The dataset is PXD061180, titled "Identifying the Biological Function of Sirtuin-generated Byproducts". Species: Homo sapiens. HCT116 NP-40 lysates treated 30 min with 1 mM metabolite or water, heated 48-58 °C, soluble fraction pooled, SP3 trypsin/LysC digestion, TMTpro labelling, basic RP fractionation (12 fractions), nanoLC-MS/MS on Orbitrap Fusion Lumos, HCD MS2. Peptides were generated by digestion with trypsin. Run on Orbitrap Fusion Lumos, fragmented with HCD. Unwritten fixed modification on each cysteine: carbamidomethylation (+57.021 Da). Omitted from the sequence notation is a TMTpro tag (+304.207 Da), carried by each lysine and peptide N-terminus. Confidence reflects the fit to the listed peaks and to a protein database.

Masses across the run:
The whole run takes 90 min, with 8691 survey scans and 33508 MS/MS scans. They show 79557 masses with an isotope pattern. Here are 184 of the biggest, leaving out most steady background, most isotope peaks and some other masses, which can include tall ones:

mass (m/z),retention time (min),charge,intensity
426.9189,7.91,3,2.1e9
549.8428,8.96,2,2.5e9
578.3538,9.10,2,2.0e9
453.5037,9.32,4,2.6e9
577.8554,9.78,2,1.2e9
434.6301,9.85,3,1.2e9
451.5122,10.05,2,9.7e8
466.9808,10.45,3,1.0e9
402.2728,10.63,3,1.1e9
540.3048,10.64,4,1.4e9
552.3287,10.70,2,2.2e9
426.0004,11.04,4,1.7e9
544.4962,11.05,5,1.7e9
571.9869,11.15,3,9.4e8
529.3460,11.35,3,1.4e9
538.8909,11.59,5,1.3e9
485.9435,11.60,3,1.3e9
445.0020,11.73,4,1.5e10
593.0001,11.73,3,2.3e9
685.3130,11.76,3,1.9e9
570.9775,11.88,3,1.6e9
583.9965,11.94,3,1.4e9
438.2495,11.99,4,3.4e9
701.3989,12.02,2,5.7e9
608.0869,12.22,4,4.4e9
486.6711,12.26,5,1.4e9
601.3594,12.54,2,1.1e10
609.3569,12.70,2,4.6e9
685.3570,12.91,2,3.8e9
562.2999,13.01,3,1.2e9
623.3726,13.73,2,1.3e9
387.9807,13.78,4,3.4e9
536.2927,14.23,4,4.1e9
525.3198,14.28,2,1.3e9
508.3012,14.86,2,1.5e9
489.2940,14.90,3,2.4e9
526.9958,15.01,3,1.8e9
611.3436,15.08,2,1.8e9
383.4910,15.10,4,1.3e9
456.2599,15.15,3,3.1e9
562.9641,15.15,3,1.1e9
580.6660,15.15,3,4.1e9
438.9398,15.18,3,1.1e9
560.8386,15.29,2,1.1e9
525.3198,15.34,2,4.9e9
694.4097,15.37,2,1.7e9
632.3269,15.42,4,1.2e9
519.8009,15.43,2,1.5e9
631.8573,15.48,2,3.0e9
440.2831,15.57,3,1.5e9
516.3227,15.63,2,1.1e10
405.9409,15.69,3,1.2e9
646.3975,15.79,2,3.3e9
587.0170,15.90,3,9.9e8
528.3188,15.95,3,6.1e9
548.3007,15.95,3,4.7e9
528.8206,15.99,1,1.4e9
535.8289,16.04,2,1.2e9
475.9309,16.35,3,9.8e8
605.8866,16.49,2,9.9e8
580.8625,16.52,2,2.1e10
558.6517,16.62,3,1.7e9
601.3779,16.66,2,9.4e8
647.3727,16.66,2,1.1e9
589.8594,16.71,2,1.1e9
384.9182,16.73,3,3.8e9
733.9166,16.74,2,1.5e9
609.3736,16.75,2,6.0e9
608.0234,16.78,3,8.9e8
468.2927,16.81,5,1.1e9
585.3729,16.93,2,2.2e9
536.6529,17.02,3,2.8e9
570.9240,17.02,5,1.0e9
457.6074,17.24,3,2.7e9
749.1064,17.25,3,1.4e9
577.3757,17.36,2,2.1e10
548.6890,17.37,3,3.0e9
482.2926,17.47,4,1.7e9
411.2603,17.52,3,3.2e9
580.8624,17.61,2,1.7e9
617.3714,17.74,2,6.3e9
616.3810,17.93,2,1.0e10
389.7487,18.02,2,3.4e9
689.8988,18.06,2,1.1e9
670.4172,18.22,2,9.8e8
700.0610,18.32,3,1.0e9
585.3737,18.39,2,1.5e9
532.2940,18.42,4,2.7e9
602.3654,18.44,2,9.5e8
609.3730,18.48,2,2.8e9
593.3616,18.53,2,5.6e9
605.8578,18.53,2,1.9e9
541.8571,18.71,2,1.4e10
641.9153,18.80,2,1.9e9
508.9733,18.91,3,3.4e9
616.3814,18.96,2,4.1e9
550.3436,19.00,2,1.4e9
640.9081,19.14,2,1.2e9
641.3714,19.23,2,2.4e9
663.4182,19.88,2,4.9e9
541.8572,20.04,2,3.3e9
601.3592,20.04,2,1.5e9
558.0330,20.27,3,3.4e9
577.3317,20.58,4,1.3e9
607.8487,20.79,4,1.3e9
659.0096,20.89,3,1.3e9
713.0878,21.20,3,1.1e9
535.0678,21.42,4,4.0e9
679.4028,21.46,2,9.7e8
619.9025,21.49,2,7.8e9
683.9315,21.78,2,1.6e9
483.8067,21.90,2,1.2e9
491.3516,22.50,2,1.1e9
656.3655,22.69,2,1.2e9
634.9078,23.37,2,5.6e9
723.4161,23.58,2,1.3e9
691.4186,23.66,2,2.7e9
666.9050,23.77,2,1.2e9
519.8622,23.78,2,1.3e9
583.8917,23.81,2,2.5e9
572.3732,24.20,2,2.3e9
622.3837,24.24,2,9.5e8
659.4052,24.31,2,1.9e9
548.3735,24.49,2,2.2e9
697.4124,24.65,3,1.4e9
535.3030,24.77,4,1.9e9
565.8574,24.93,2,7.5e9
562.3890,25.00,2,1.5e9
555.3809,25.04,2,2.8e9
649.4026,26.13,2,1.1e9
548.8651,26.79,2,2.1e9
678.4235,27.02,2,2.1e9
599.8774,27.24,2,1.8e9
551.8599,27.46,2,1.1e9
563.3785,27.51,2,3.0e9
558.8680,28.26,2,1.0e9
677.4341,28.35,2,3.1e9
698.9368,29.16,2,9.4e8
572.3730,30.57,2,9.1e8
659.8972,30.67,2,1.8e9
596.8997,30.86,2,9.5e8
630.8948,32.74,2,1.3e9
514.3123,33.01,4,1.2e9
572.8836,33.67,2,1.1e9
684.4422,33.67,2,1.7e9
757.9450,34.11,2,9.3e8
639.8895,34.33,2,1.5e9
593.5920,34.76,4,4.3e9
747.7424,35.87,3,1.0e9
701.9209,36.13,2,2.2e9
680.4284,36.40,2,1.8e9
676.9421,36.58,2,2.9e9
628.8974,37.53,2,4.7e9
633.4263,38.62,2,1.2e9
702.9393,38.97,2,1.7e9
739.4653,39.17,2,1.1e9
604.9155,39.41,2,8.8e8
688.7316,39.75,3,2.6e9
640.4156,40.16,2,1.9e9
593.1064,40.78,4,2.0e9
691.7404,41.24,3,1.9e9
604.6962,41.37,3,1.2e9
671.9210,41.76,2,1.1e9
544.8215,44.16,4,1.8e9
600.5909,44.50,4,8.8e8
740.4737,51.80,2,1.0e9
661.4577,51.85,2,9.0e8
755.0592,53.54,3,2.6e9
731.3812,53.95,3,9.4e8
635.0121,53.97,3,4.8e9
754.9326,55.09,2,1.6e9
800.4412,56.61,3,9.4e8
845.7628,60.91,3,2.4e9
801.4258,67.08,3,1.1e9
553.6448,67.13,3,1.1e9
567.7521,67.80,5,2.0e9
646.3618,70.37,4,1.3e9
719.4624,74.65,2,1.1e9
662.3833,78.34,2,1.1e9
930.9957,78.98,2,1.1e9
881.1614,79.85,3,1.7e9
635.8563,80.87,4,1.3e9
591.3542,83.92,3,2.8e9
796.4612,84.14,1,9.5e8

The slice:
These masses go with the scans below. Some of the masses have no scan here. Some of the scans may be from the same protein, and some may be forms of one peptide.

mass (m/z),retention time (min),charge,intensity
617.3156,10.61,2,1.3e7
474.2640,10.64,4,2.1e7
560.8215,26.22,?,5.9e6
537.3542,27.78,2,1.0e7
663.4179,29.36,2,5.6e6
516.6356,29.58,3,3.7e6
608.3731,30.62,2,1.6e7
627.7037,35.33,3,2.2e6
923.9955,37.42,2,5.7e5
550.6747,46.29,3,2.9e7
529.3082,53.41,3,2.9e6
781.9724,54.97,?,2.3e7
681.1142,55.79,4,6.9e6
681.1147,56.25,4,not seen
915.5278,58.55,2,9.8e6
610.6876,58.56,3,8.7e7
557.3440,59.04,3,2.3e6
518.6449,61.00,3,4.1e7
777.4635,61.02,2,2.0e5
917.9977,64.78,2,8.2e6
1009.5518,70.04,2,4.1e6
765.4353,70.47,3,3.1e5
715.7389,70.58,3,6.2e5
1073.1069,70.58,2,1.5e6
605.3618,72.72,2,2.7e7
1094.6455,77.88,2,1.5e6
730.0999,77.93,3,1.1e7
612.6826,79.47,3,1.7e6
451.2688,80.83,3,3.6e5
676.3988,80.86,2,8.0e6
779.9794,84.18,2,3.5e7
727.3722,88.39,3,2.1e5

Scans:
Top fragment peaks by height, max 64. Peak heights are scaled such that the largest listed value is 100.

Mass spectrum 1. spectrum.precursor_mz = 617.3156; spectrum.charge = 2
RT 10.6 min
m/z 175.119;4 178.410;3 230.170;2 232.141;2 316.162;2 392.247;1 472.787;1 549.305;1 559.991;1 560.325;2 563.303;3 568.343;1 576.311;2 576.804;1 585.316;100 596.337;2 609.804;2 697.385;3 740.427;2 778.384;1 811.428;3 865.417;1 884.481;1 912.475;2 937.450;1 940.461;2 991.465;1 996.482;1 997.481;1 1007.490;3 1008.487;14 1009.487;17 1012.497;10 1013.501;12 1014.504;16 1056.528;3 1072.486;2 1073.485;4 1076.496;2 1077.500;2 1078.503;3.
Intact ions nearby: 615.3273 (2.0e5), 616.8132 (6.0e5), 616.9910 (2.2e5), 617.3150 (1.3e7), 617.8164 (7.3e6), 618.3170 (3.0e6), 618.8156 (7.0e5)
Sequence: SGFTNTM[Oxidation]R
Conf.: 90%
Protein: Pyruvate kinase PKM (PKM, P14618)
Peak identities: {"175.119": "y1", "392.247": "b1", "568.343": "a3", "585.316": "prec-CH4SO++", "596.337": "b3", "697.385": "b4", "778.384": "y7-CH4SO", "811.428": "b5", "884.481": "a6", "912.475": "b6"}

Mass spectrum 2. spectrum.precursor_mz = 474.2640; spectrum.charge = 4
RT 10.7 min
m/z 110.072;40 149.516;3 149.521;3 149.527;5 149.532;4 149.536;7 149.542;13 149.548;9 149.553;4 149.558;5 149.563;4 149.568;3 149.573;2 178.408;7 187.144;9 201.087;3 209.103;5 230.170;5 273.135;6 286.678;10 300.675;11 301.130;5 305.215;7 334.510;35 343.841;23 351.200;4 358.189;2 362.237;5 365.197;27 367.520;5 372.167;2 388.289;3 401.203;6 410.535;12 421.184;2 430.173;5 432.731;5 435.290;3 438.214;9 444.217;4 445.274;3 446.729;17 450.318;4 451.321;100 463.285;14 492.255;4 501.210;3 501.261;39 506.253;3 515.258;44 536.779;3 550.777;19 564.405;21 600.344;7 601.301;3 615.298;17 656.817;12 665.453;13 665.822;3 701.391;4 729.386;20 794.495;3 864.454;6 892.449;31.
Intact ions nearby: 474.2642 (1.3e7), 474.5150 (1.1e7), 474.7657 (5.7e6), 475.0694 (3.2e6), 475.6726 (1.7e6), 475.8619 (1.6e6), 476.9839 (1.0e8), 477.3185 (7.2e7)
Sequence: GTHEYHAETIK
Conf.: 99%
Protein: Pyruvate kinase PKM (PKM, P14618)
Peak identities: {"110.072": "Imm-H", "201.087": "internal AE", "209.103": "internal HA", "273.135": "internal YH-CO", "300.675": "b3++", "301.130": "internal YH", "305.215": "cleaved tag", "343.841": "b6+++", "362.237": "b1", "365.197": "b4++", "367.520": "b7+++", "372.167": "internal YHA", "410.535": "b8+++", "430.173": "internal HEY", "435.290": "a2", "444.217": "b9+++", "445.274": "b2-H2O", "446.729": "b5++", "451.321": "y1", "463.285": "b2", "501.210": "internal EYHA", "506.253": "b6-H2O++", "515.258": "b6++", "550.777": "b7++", "564.405": "y2", "600.344": "b3", "615.298": "b8++", "656.817": "b9-H2O++", "665.453": "y3", "665.822": "b9++", "701.391": "a4", "729.386": "b4", "794.495": "y4", "864.454": "a5", "892.449": "b5"}

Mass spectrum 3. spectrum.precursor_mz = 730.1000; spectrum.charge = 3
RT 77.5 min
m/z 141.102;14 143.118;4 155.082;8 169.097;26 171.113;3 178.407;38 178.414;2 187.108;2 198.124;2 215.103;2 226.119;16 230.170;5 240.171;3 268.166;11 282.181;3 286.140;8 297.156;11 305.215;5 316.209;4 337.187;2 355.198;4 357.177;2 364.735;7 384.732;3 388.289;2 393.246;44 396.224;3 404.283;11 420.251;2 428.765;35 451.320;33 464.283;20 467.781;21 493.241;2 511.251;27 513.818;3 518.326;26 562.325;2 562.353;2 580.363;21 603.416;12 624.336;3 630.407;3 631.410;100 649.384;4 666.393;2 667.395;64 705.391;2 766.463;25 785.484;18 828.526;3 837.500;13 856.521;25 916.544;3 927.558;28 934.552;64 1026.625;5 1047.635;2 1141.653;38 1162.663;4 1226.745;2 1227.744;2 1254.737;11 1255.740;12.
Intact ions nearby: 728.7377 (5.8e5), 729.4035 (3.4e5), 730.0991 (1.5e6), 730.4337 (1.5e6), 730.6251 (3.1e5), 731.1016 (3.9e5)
Sequence: VNLPGAAVDLPAVSEK
Conf.: 99%
Protein: Pyruvate kinase PKM (PKM, P14618)
Peak identities: {"141.102": "internal PA-CO", "143.118": "internal AV-CO", "155.082": "internal PG", "169.097": "internal PA", "171.113": "internal AV", "187.108": "internal VS", "215.103": "internal VD", "226.119": "internal PGA", "268.166": "internal LPG", "282.181": "internal LPA", "286.140": "internal AVD", "297.156": "internal PGAA", "305.215": "cleaved tag", "355.198": "internal PAVS", "357.177": "internal AAVD", "396.224": "internal PGAAV", "404.283": "b1", "451.320": "y1", "467.781": "y6++", "511.251": "internal PGAAVD", "518.326": "b2", "562.353": "y2-H2O", "580.363": "y2", "603.416": "a3", "631.410": "b3", "649.384": "y3-H2O", "667.395": "y3", "766.463": "y4", "785.484": "b5", "828.526": "a6", "837.500": "y5", "856.521": "b6", "916.544": "y6-H2O", "927.558": "b7", "934.552": "y6", "1026.625": "b8", "1047.635": "y7", "1141.653": "b9", "1162.663": "y8", "1226.745": "a10", "1227.744": "a10 13C", "1254.737": "b10", "1255.740": "b10 13C"}

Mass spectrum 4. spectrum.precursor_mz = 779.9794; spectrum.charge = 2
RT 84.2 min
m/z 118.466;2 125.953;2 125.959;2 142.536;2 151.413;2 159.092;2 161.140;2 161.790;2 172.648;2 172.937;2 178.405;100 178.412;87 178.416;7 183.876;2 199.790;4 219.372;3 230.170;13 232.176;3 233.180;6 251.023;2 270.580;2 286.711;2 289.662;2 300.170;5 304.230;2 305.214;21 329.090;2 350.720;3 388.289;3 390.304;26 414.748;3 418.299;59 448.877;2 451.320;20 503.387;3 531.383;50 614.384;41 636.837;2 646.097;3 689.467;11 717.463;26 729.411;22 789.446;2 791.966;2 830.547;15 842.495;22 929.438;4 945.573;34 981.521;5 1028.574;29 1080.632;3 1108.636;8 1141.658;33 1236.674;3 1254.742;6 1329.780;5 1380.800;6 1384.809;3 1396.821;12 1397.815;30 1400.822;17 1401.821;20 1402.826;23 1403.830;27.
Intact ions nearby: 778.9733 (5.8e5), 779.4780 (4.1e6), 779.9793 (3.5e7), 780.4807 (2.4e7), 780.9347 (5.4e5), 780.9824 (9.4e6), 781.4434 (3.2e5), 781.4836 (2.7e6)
Sequence: ILWLDYK
Conf.: 99%
Protein: Pyruvate kinase PKM (PKM, P14618)
Peak identities: {"159.092": "Imm-W", "300.170": "internal LW", "305.214": "cleaved tag", "390.304": "a1", "418.299": "b1", "451.320": "y1", "503.387": "a2", "531.383": "b2", "614.384": "y2", "689.467": "a3", "717.463": "b3", "729.411": "y3", "830.547": "b4", "842.495": "y4", "945.573": "b5", "1028.574": "y5", "1108.636": "b6", "1141.658": "y6"}

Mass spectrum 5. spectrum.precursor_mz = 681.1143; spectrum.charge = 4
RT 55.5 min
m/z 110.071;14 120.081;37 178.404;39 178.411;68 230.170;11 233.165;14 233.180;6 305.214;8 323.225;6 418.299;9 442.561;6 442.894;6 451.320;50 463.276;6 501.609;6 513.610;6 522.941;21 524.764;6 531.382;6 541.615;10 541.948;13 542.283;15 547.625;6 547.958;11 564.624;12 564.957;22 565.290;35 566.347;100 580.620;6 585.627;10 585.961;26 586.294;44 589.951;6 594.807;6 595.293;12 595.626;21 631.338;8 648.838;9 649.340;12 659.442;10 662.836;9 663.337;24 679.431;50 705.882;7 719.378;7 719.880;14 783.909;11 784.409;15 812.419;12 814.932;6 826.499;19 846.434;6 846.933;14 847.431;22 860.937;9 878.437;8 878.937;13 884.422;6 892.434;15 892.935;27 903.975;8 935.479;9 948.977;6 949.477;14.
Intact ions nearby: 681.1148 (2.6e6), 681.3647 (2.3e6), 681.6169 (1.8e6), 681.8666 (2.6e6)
Sequence: IIQHEM[Oxidation]DHLQGCLFIDK
Conf.: 99%
Protein: Peptide deformylase, mitochondrial (PDF, Q9HBH1)
Peak identities: {"110.071": "Imm-H", "120.081": "Imm-F", "305.214": "cleaved tag", "418.299": "b1", "451.320": "y1", "463.276": "b5++", "531.382": "b2", "541.615": "b11+++", "541.948": "b11+++ 13C", "542.283": "b11+++ 13C2", "566.347": "y2", "659.442": "b3", "662.836": "b8++", "679.431": "y3", "719.378": "b9++", "826.499": "y4"}

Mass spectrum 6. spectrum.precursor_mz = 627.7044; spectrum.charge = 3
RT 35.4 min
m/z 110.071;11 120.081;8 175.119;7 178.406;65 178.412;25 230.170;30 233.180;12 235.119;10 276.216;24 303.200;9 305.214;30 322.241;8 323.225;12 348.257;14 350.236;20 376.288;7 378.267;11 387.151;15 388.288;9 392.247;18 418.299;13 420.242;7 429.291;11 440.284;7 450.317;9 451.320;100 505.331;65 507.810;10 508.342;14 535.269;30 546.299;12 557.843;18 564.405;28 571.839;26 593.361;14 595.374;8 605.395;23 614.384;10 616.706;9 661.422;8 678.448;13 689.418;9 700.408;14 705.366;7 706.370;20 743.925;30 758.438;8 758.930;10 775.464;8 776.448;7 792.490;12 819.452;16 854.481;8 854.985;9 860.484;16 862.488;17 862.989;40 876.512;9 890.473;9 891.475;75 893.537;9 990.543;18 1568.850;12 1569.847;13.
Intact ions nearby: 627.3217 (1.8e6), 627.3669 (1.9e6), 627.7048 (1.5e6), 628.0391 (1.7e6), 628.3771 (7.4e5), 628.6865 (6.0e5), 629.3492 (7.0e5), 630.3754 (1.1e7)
Sequence: unidentified

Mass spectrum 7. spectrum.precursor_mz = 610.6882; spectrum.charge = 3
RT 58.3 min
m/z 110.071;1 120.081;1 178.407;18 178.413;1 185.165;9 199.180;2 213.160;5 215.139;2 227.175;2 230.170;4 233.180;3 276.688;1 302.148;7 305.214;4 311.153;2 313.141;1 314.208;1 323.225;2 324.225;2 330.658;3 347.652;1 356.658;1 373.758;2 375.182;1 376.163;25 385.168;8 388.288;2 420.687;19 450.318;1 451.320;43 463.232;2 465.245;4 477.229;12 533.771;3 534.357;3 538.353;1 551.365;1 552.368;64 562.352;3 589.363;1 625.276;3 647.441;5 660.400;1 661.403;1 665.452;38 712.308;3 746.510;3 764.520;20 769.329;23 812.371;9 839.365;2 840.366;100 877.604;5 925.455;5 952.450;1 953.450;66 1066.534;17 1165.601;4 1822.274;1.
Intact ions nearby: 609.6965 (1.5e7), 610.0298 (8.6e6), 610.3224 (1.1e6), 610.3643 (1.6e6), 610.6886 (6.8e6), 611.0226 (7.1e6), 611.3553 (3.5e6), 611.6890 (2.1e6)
Sequence: CCSGAIIVLTK
Conf.: 99%
Protein: Pyruvate kinase PKM (PKM, P14618)
Peak identities: {"185.165": "internal IV-CO", "199.180": "internal II-CO", "213.160": "internal IV", "215.139": "internal LT", "227.175": "internal II", "276.688": "y2++", "305.214": "cleaved tag", "314.208": "internal VLT", "324.225": "y3-H2O++", "373.758": "y4-H2O++", "451.320": "y1", "465.245": "b1", "534.357": "y2-H2O", "551.365": "y8-NH3++", "552.368": "y2", "625.276": "b2", "647.441": "y3-H2O", "665.452": "y3", "712.308": "b3", "746.510": "y4-H2O", "764.520": "y4", "769.329": "b4", "812.371": "a5", "840.366": "b5", "877.604": "y5", "925.455": "a6", "953.450": "b6", "1066.534": "b7", "1165.601": "b8"}

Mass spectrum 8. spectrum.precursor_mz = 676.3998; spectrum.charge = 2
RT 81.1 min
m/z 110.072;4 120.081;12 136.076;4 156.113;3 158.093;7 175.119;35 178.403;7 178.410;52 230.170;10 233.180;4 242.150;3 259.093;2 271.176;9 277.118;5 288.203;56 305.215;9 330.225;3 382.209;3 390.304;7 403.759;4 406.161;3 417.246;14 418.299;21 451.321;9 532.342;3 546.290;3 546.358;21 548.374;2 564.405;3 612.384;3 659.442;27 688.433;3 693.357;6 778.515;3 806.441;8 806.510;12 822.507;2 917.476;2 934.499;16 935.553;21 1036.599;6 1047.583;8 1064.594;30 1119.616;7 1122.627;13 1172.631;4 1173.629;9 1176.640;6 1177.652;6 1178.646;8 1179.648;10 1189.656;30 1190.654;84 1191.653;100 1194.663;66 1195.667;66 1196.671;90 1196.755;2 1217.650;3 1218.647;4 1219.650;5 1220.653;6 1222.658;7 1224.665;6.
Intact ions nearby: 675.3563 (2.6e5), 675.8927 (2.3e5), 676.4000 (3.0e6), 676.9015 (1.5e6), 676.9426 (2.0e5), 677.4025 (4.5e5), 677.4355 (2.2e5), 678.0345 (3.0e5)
Sequence: LQLFEELR
Conf.: 99%
Protein: Pyruvate kinase PKM (PKM, P14618)
Peak identities: {"120.081": "Imm-F", "158.093": "y1-NH3", "175.119": "y1", "271.176": "y2-NH3", "288.203": "y2", "305.215": "cleaved tag", "390.304": "a1", "406.161": "internal FEE", "417.246": "y3", "418.299": "b1", "546.290": "y4", "546.358": "b2", "659.442": "b3", "693.357": "y5", "778.515": "a4", "806.441": "y6", "806.510": "b4", "917.476": "y7-NH3", "934.499": "y7", "935.553": "b5", "1036.599": "a6", "1064.594": "b6"}

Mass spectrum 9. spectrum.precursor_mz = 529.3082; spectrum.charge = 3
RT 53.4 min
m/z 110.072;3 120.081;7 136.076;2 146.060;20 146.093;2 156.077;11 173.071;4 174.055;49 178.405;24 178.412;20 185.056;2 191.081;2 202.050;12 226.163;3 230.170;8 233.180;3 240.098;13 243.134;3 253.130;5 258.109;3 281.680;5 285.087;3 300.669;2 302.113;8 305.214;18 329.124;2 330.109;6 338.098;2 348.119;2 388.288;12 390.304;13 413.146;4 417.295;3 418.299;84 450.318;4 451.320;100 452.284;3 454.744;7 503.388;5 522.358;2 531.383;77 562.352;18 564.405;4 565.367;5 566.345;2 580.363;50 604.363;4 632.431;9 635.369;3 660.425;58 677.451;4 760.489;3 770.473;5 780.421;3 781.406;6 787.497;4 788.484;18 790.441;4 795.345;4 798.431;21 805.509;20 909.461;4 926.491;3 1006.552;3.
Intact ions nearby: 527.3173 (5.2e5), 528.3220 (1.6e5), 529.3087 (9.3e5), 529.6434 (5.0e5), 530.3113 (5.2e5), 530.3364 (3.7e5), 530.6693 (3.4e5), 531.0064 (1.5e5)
Sequence: LLEQW[Dioxidation]EK
Conf.: 90%
Protein: DDB1- and CUL4-associated factor 1 (DCAF1, Q9Y4B6) (or a close relative)
Peak identities: {"226.163": "y1++", "240.098": "internal EQ-H2O", "243.134": "internal LE", "258.109": "internal EQ", "281.680": "y2-H2O++", "305.214": "cleaved tag", "330.109": "internal W[Dioxidation]E-H2O", "348.119": "internal W[Dioxidation]E", "390.304": "a1", "418.299": "b1", "451.320": "y1", "454.744": "y4-H2O++", "503.388": "a2", "531.383": "b2", "562.352": "y2-H2O", "580.363": "y2", "632.431": "a3", "660.425": "b3", "760.489": "a4", "770.473": "b4-H2O", "780.421": "y3-H2O", "781.406": "y3-NH3", "788.484": "b4", "798.431": "y3", "909.461": "y4-NH3", "926.491": "y4", "1006.552": "b5"}

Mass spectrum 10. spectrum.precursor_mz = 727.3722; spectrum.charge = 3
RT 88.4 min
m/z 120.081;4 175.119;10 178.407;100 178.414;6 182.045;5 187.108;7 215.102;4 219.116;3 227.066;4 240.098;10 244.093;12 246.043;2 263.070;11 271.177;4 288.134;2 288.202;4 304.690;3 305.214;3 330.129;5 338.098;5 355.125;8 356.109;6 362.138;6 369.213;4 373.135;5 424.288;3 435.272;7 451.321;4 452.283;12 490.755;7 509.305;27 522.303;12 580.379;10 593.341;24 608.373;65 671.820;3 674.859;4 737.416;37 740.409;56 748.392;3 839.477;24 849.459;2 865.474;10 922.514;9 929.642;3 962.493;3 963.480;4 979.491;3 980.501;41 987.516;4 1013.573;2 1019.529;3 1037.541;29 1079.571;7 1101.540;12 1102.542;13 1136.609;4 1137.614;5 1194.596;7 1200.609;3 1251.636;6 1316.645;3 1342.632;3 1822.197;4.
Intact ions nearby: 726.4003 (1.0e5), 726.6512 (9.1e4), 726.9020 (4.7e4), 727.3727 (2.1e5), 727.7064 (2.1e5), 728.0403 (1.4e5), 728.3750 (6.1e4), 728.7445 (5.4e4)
Sequence: FGVEQDVDM[Oxidation]VFASFIR
Conf.: 99%
Protein: Pyruvate kinase PKM (PKM, P14618)
Peak identities: {"120.081": "Imm-F", "175.119": "y1", "187.108": "internal DV-CO", "215.102": "internal DV", "244.093": "internal QD", "263.070": "internal DM[Oxidation]", "271.177": "y2-NH3", "288.202": "y2", "305.214": "cleaved tag", "330.129": "internal DVD", "355.125": "internal EQD-H2O", "362.138": "internal VDM[Oxidation]", "373.135": "internal EQD", "424.288": "a1", "435.272": "y3", "452.283": "b1", "509.305": "b2", "522.303": "y4", "580.379": "a3", "593.341": "y5", "608.373": "b3", "737.416": "b4", "740.409": "y6", "839.477": "y7", "865.474": "b5", "922.514": "y8-CH4SO", "962.493": "b6-H2O", "963.480": "b6-NH3", "980.501": "b6", "1037.541": "y9-CH4SO", "1079.571": "b7", "1101.540": "y9", "1102.542": "y9 13C", "1136.609": "y10-CH4SO", "1137.614": "y10-CH4SO 13C", "1194.596": "b8", "1200.609": "y10", "1251.636": "y11-CH4SO"}

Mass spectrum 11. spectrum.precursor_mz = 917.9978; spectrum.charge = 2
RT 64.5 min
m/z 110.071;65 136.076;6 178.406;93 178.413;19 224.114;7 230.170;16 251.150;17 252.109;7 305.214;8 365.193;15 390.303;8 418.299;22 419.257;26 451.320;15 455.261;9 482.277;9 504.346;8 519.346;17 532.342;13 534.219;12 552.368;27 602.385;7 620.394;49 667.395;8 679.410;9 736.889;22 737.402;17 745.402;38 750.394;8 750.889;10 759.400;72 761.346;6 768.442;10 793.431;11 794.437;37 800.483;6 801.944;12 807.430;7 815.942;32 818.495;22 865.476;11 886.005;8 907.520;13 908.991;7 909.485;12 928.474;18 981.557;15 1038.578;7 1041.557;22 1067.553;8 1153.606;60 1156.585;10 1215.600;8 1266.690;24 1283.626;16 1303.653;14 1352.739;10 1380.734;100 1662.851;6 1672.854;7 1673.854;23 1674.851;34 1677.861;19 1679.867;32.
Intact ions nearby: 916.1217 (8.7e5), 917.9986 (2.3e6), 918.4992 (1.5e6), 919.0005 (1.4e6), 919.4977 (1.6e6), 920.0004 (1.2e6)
Sequence: NIFDLCTDTK
Conf.: 99%
Protein: DDB1- and CUL4-associated factor 1 (DCAF1, Q9Y4B6)
Peak identities: {"305.214": "cleaved tag", "419.257": "b1", "451.320": "y1", "504.346": "a2", "532.342": "b2", "552.368": "y2", "667.395": "y3", "679.410": "b3", "768.442": "y4", "794.437": "b4", "907.520": "b5", "908.991": "prec-H2O++", "909.485": "prec-NH3++", "928.474": "y5", "1041.557": "y6", "1067.553": "b6", "1156.585": "y7", "1283.626": "b8", "1303.653": "y8"}

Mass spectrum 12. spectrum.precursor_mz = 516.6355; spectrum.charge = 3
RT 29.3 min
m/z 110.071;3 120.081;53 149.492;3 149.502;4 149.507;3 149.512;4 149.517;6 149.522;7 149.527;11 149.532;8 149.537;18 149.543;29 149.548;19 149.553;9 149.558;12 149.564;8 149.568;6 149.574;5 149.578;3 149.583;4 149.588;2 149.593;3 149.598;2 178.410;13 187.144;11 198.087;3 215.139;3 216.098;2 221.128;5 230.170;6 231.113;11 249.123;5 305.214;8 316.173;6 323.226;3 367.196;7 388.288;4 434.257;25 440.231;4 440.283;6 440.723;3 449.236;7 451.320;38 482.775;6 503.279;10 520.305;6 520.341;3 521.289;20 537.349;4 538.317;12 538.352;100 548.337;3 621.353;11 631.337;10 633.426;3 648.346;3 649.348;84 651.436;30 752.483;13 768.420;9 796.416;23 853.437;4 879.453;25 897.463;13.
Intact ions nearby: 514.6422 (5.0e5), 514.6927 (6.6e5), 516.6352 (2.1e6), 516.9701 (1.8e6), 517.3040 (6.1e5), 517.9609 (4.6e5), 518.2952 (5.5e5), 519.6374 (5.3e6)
Sequence: ESQFTLSK
Conf.: 99%
Protein: General transcription factor IIH subunit 3 (GTF2H3, Q13889)
Peak identities: {"120.081": "Imm-F", "187.144": "internal TL-CO", "198.087": "internal SQ-H2O", "215.139": "internal TL", "216.098": "internal SQ", "221.128": "internal FT-CO", "231.113": "internal FT-H2O", "249.123": "internal FT", "305.214": "cleaved tag", "434.257": "b1", "449.236": "internal FTLS", "451.320": "y1", "503.279": "b2-H2O", "520.341": "y2-H2O", "521.289": "b2", "538.352": "y2", "621.353": "a3", "631.337": "b3-H2O", "633.426": "y3-H2O", "649.348": "b3", "651.436": "y3", "752.483": "y4", "768.420": "a4", "796.416": "b4", "879.453": "b5-H2O", "897.463": "b5"}

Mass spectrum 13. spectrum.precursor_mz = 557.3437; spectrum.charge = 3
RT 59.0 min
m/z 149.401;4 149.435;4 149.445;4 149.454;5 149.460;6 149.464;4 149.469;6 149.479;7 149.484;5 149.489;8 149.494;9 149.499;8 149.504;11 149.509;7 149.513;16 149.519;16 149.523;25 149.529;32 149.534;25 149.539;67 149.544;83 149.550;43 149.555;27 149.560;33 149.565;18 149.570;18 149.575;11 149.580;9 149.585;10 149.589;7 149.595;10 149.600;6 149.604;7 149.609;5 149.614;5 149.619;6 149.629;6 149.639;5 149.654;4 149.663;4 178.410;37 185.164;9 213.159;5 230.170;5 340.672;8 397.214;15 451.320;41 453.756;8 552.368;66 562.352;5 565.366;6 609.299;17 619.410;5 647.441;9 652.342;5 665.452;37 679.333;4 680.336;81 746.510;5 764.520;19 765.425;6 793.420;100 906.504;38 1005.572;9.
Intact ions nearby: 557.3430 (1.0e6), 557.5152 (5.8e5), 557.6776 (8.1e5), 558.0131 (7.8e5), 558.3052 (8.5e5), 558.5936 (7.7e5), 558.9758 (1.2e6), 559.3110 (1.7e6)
Relative to scan 7, this peptide measures about 160.03 Da lighter. The peaks in common include that scan's y1, y2, y3 and y4. Moved by the same mass: that scan's b4 to 609.299 (b3 here), b5 to 680.336 (b4 here), b6 to 793.420 (b5 here), b7 to 906.504 (b6 here), b8 to 1005.572 (b7 here).
Sequence: CSGAIIVLTK
Conf.: 99%
Protein: Pyruvate kinase PKM (PKM, P14618)
Peak identities: {"451.320": "y1", "552.368": "y2", "609.299": "b3", "647.441": "y3-H2O", "652.342": "a4", "665.452": "y3", "680.336": "b4", "746.510": "y4-H2O", "764.520": "y4", "765.425": "a5", "793.420": "b5", "906.504": "b6", "1005.572": "b7"}

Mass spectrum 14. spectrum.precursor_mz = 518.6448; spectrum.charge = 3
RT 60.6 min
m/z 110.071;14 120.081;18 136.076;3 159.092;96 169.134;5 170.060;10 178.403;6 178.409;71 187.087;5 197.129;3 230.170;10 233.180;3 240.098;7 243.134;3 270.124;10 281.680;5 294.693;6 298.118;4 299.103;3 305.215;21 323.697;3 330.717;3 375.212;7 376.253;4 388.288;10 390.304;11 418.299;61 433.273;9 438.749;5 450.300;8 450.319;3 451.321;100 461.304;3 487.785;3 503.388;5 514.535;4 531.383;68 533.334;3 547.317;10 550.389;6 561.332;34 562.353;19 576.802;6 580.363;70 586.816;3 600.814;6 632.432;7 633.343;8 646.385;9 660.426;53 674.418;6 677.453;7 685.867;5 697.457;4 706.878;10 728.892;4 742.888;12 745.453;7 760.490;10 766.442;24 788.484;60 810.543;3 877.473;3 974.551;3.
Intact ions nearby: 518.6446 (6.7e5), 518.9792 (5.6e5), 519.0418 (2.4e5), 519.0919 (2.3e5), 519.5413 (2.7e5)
Against scan 9, this peptide measures about 31.99 Da lighter. Recurring here: that scan's b1, b2, b3, b4, y1 and y2. Shifted by that mass: scan 9's y3 to 766.442.
Sequence: LLEQWEK
Conf.: 98%
Protein: DDB1- and CUL4-associated factor 1 (DCAF1, Q9Y4B6) (or a close relative)
Peak identities: {"159.092": "Imm-W", "243.134": "internal LE", "281.680": "y2-H2O++", "305.215": "cleaved tag", "375.212": "y3-NH3++", "390.304": "a1", "418.299": "b1", "438.749": "y4-H2O++", "451.321": "y1", "503.388": "a2", "531.383": "b2", "562.353": "y2-H2O", "580.363": "y2", "632.432": "a3", "660.426": "b3", "760.490": "a4", "766.442": "y3", "788.484": "b4", "877.473": "y4-NH3"}

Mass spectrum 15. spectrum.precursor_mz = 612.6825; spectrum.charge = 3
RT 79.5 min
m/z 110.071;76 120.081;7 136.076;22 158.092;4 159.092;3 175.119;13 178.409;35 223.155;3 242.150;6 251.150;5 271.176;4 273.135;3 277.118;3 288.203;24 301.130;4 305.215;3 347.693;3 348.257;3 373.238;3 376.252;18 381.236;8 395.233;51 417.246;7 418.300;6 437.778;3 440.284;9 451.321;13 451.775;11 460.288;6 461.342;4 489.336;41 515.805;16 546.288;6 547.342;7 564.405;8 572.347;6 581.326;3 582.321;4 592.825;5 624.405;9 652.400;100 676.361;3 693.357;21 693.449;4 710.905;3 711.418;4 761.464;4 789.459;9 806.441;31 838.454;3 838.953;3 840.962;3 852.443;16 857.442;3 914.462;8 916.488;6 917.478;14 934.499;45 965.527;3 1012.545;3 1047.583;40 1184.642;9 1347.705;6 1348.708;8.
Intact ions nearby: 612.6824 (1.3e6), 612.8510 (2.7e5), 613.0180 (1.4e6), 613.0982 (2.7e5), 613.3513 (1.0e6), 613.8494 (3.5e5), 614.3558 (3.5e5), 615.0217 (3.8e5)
Relative to scan 8, this peptide measures about 484.24 Da heavier. The peaks in common include that scan's y1, y2, y3, y4, y5, y6 and y7.
Sequence: AIYHLQLFEELR
Conf.: 99%
Protein: Pyruvate kinase PKM (PKM, P14618)
Peak identities: {"110.071": "Imm-H", "120.081": "Imm-F", "136.076": "Imm-Y", "158.092": "y1-NH3", "175.119": "y1", "223.155": "internal HL-CO", "242.150": "internal LQ", "251.150": "internal HL", "271.176": "y2-NH3", "273.135": "internal YH-CO", "277.118": "internal FE", "288.203": "y2", "301.130": "internal YH", "305.215": "cleaved tag", "348.257": "a1", "376.252": "b1", "395.233": "b4++", "417.246": "y3", "451.775": "b5++", "461.342": "a2", "489.336": "b2", "515.805": "b6++", "546.288": "y4", "572.347": "b7++", "592.825": "y9++", "624.405": "a3", "652.400": "b3", "693.357": "y5", "761.464": "a4", "789.459": "b4", "806.441": "y6", "916.488": "y7-H2O", "917.478": "y7-NH3", "934.499": "y7", "1047.583": "y8", "1184.642": "y9", "1347.705": "y10", "1348.708": "y10 13C"}

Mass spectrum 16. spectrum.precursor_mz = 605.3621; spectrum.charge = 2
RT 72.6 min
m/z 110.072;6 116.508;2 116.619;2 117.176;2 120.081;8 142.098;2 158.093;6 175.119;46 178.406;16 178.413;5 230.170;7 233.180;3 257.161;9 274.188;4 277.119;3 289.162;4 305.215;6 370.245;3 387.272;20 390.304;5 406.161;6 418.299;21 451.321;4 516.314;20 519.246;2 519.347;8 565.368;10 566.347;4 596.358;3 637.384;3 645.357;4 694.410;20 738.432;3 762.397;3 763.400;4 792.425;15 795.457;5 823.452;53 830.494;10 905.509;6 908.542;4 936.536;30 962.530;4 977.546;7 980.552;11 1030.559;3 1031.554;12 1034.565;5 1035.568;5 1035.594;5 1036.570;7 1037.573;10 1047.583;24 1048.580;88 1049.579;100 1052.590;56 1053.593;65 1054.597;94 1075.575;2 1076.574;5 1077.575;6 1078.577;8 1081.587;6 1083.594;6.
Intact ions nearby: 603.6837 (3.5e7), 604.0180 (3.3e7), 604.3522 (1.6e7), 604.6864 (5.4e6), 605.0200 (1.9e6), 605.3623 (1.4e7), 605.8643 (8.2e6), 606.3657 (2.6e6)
Sequence: LFEELVR
Conf.: 99%
Protein: a variant or close relative of Pyruvate kinase PKM (PKM, P14618)
Peak identities: {"120.081": "Imm-F", "158.093": "y1-NH3", "175.119": "y1", "257.161": "y2-NH3", "274.188": "y2", "305.215": "cleaved tag", "370.245": "y3-NH3", "387.272": "y3", "390.304": "a1", "406.161": "internal FEE", "418.299": "b1", "516.314": "y4", "519.246": "internal FEEL", "565.368": "b2", "596.358": "prec-H2O++", "645.357": "y5", "694.410": "b3", "792.425": "y6", "795.457": "a4", "823.452": "b4", "908.542": "a5", "936.536": "b5"}

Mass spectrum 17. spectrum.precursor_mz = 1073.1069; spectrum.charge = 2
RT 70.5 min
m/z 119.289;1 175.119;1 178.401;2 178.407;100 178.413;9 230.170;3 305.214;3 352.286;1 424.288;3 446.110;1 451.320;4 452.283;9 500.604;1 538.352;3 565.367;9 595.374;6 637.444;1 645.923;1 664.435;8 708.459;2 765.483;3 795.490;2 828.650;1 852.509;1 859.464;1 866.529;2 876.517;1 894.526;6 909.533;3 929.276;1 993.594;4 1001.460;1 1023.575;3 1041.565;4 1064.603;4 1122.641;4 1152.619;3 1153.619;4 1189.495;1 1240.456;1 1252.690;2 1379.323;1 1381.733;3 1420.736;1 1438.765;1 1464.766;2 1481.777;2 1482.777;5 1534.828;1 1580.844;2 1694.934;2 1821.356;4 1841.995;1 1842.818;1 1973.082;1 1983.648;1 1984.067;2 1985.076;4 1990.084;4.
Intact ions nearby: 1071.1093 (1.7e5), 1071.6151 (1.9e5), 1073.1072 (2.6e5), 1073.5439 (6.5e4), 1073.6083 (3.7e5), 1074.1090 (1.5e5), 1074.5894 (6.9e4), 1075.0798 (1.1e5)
Sequence: FLVTEVENGGSLGSK
Conf.: 99%
Protein: Pyruvate kinase PKM (PKM, P14618)
Peak identities: {"305.214": "cleaved tag", "424.288": "a1", "451.320": "y1", "452.283": "b1", "538.352": "y2", "565.367": "b2", "595.374": "y3", "664.435": "b3", "708.459": "y4", "765.483": "b4", "795.490": "y5", "852.509": "y6", "866.529": "a5", "876.517": "b5-H2O", "894.526": "b5", "909.533": "y7", "993.594": "b6", "1023.575": "y8", "1064.603": "prec-NH3++", "1122.641": "b7", "1152.619": "y9", "1153.619": "y9 13C", "1420.736": "b11-NH3", "1481.777": "y12", "1580.844": "y13"}

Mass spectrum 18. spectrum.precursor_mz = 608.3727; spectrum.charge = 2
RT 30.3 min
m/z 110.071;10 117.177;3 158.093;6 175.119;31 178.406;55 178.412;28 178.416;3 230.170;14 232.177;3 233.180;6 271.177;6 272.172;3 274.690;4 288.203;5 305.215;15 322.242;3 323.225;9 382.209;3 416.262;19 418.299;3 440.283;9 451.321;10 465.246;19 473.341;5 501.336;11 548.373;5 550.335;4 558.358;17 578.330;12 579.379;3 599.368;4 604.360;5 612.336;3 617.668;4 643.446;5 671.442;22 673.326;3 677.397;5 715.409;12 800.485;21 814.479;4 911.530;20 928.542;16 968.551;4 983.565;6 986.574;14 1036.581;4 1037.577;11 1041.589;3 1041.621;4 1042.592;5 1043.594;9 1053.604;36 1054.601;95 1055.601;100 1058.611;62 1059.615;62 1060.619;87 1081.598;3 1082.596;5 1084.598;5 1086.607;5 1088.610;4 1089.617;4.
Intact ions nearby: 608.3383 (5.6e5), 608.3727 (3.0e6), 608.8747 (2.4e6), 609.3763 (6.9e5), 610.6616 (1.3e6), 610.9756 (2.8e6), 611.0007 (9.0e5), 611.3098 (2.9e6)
Sequence: PVGLEQLR
Conf.: 99%
Protein: Acireductone dioxygenase (ADI1, Q9BV57)
Peak identities: {"158.093": "y1-NH3", "175.119": "y1", "271.177": "y2-NH3", "288.203": "y2", "305.215": "cleaved tag", "416.262": "y3", "473.341": "a2", "501.336": "b2", "558.358": "b3", "599.368": "prec-H2O++", "643.446": "a4", "671.442": "b4", "715.409": "y6", "800.485": "b5", "814.479": "y7", "928.542": "b6", "1041.621": "b7"}

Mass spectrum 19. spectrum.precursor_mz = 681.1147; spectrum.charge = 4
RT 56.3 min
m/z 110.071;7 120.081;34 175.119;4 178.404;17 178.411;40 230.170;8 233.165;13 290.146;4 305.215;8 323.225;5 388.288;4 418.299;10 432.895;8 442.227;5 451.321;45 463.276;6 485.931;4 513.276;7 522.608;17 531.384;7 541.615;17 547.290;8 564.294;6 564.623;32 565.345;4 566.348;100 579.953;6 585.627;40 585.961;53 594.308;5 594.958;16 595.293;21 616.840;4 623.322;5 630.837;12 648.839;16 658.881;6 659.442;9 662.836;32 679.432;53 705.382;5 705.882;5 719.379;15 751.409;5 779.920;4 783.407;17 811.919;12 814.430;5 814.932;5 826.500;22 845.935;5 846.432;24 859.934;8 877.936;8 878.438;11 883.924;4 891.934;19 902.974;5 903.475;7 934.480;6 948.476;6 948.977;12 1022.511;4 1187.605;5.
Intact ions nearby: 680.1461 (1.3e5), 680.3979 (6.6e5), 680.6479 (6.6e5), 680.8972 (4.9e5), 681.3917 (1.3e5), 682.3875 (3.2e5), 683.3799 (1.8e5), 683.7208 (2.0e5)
Same precursor as scan 5. Shared peaks include that scan's b5++, b8++, b9++, b11+++, y1, y2, y3 and y4.
Sequence: IIQHEM[Oxidation]DHLQGCLFIDK
Conf.: 99%
Protein: Peptide deformylase, mitochondrial (PDF, Q9HBH1)
Peak identities: {"110.071": "Imm-H", "120.081": "Imm-F", "305.215": "cleaved tag", "418.299": "b1", "442.227": "b8+++", "451.321": "y1", "463.276": "b5++", "522.608": "b10+++", "531.384": "b2", "541.615": "b11+++", "566.348": "y2", "594.308": "b7++", "594.958": "b12+++", "595.293": "b12+++ 13C", "659.442": "b3", "662.836": "b8++", "679.432": "y3", "719.379": "b9++", "783.407": "b10++", "811.919": "b11++", "826.500": "y4", "891.934": "b12++", "948.476": "b13++", "948.977": "b13++ 13C", "1187.605": "b7"}

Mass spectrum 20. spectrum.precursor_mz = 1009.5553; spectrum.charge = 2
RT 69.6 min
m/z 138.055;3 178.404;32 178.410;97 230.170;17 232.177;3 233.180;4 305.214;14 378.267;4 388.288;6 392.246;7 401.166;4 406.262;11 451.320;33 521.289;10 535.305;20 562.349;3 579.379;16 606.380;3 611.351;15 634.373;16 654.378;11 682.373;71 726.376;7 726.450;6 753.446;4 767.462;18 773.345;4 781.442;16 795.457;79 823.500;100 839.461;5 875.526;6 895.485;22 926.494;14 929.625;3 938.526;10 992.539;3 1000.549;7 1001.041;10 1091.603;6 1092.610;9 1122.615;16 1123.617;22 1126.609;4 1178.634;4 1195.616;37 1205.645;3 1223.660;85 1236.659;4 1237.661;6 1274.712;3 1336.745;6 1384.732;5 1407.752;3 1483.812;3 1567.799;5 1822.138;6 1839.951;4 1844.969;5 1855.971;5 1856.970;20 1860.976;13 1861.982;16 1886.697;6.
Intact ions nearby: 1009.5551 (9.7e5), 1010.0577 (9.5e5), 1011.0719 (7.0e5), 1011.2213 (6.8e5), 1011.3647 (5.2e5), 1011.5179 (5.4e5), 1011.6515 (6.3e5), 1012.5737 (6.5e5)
Sequence: TEFIPSTDPFQK
Conf.: 99%
Protein: Coiled-coil domain-containing protein 134 (CCDC134, Q9H6E4)
Peak identities: {"305.214": "cleaved tag", "378.267": "a1", "401.166": "internal PSTD", "406.262": "b1", "451.320": "y1", "535.305": "b2", "562.349": "y2-NH3", "579.379": "y2", "654.378": "a3", "682.373": "b3", "726.450": "y3", "767.462": "a4", "795.457": "b4", "823.500": "y4", "938.526": "y5", "1000.549": "prec-H2O++", "1001.041": "prec-NH3++", "1126.609": "y7", "1195.616": "b8", "1205.645": "y8-H2O", "1223.660": "y8", "1336.745": "y9", "1483.812": "y10", "1567.799": "b11"}
Likely co-fragmented peptide: SELFNPVSLDCK/2 at m/z 1009.05, with b2 521.289, y2 611.351, b3 634.373, y3 726.376, b4 781.442, y4 839.461, b5 895.485, y5 926.494, b6 992.539, b7 1091.603, y7 1122.615, b8 1178.634, y8 1236.659

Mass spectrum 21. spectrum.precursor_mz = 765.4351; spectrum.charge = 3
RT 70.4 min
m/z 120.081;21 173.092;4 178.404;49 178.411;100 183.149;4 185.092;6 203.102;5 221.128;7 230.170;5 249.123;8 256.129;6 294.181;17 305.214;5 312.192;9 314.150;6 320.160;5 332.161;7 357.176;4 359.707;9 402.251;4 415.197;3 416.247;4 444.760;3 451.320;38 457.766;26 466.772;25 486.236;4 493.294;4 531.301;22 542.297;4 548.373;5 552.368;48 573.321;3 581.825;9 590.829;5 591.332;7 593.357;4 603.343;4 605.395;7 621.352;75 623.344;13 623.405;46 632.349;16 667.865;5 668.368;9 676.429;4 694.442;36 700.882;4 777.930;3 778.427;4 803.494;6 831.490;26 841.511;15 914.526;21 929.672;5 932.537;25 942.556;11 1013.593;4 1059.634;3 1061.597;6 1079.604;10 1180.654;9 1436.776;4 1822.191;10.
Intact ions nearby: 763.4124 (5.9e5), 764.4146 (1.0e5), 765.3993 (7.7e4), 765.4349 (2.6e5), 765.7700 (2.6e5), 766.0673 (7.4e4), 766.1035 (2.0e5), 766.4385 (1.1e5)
Sequence: STQPLTFTTATFAATK
Conf.: 99%
Protein: Protein Tob1 (TOB1, P50616)
Peak identities: {"120.081": "Imm-F", "173.092": "internal TA", "185.092": "internal TT-H2O", "203.102": "internal TT", "221.128": "internal TF-CO", "249.123": "internal TF", "294.181": "internal PLT-H2O", "305.214": "cleaved tag", "312.192": "internal PLT", "320.160": "internal ATF", "451.320": "y1", "493.294": "b2", "552.368": "y2", "593.357": "a3", "603.343": "b3-H2O", "605.395": "y3-H2O", "621.352": "b3", "623.405": "y3", "676.429": "y4-H2O", "694.442": "y4", "803.494": "a5", "831.490": "b5", "841.511": "y5", "914.526": "b6-H2O", "932.537": "b6", "942.556": "y6", "1013.593": "y7", "1061.597": "b7-H2O", "1079.604": "b7", "1180.654": "b8"}

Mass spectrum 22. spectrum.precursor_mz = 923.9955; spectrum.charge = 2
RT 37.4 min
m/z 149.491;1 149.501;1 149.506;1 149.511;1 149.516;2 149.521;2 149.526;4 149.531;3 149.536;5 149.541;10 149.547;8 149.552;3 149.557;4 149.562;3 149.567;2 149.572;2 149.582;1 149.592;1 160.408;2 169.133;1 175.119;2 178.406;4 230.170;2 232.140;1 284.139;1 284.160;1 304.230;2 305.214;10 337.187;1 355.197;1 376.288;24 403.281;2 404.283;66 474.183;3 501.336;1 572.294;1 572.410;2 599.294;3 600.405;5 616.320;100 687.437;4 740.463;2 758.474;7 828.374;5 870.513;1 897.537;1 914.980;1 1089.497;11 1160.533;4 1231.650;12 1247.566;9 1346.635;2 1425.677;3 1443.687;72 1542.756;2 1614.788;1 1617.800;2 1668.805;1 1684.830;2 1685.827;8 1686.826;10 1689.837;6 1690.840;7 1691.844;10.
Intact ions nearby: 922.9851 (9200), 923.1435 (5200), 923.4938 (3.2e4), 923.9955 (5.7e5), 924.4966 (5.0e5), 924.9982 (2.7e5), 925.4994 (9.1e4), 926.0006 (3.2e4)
Sequence: VPVSAPSSSDPWTGR
Conf.: 90%
Protein: E3 ubiquitin-protein ligase CBL (CBL, P22681)
Peak identities: {"175.119": "y1", "232.140": "y2", "284.139": "internal PW", "284.160": "internal PVS", "305.214": "cleaved tag", "355.197": "internal PVSA", "376.288": "a1", "404.283": "b1", "474.183": "internal PSSSD", "501.336": "b2", "572.410": "a3", "599.294": "y5-NH3", "600.405": "b3", "616.320": "y5", "687.437": "b4", "740.463": "b5-H2O", "758.474": "b5", "914.980": "prec-H2O++", "1089.497": "y10", "1160.533": "y11", "1231.650": "b10", "1247.566": "y12", "1346.635": "y13", "1425.677": "y14-H2O", "1443.687": "y14"}

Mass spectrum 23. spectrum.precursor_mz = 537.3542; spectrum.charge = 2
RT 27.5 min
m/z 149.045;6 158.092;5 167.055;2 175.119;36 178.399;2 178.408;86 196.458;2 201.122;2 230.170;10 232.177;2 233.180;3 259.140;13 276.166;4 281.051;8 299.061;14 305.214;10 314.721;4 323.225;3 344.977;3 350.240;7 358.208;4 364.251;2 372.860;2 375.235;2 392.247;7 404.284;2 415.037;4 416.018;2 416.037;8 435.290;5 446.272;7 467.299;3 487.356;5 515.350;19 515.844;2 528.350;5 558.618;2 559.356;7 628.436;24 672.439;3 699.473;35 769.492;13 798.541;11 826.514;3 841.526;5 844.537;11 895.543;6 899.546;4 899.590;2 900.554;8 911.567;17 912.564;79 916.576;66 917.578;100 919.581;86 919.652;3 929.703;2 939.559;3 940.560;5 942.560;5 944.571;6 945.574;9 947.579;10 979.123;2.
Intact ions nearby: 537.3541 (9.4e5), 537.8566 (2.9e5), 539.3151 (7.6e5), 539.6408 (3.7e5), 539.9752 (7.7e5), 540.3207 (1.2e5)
Sequence: PIIAVTR
Conf.: 99%
Protein: Pyruvate kinase PKM (PKM, P14618)
Peak identities: {"158.092": "y1-NH3", "175.119": "y1", "259.140": "y2-NH3", "276.166": "y2", "305.214": "cleaved tag", "358.208": "y3-NH3", "375.235": "y3", "446.272": "y4", "487.356": "a2", "515.350": "b2", "528.350": "prec-H2O++", "559.356": "y5", "628.436": "b3", "672.439": "y6", "699.473": "b4", "798.541": "b5", "899.590": "b6"}

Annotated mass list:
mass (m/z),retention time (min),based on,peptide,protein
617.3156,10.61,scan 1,SGFTNTM[Oxidation]R,PKM
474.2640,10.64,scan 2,GTHEYHAETIK,PKM
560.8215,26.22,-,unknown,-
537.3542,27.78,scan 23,PIIAVTR,PKM
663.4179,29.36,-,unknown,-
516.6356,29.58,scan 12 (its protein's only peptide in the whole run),ESQFTLSK,GTF2H3 (rests on one peptide)
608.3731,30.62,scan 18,PVGLEQLR,ADI1
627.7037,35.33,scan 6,unknown,-
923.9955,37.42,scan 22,VPVSAPSSSDPWTGR,CBL
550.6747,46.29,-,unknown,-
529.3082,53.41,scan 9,LLEQW[Dioxidation]EK,DCAF1 (or a close relative)
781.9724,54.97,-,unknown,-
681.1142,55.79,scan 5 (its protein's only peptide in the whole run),IIQHEM[Oxidation]DHLQGCLFIDK,PDF (rests on one peptide)
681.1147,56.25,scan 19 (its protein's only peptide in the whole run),IIQHEM[Oxidation]DHLQGCLFIDK,PDF (rests on one peptide)
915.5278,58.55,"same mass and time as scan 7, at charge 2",CCSGAIIVLTK,PKM
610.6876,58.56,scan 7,CCSGAIIVLTK,PKM
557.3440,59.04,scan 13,CSGAIIVLTK,PKM
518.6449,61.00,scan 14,LLEQWEK,DCAF1 (or a close relative)
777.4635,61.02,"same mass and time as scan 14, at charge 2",LLEQWEK,DCAF1 (or a close relative)
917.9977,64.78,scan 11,NIFDLCTDTK,DCAF1
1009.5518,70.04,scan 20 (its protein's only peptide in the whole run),TEFIPSTDPFQK,CCDC134 (rests on one peptide)
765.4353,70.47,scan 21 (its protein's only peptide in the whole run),STQPLTFTTATFAATK,TOB1 (rests on one peptide)
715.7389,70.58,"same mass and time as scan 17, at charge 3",FLVTEVENGGSLGSK,PKM
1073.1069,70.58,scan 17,FLVTEVENGGSLGSK,PKM
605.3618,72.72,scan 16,LFEELVR,a variant or close relative of PKM
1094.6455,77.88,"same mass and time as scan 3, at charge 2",VNLPGAAVDLPAVSEK,PKM
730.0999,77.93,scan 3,VNLPGAAVDLPAVSEK,PKM
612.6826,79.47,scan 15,AIYHLQLFEELR,PKM
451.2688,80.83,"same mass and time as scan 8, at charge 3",LQLFEELR,PKM
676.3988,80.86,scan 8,LQLFEELR,PKM
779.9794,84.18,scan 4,ILWLDYK,PKM
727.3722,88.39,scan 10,FGVEQDVDM[Oxidation]VFASFIR,PKM

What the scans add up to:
- Scans 1, 2, 3, 4, 7, 8, 10, 13, 15, 16, 17 and 23: 12 peptides of Pyruvate kinase PKM (PKM, P14618) or of its close relatives.
- Scans 9, 11 and 14: 2 peptides of DDB1- and CUL4-associated factor 1 (DCAF1, Q9Y4B6). These scans cover residues 17-23 and 1353-1362 of its 1507 residues. 1 of the peptides could also come from a close relative.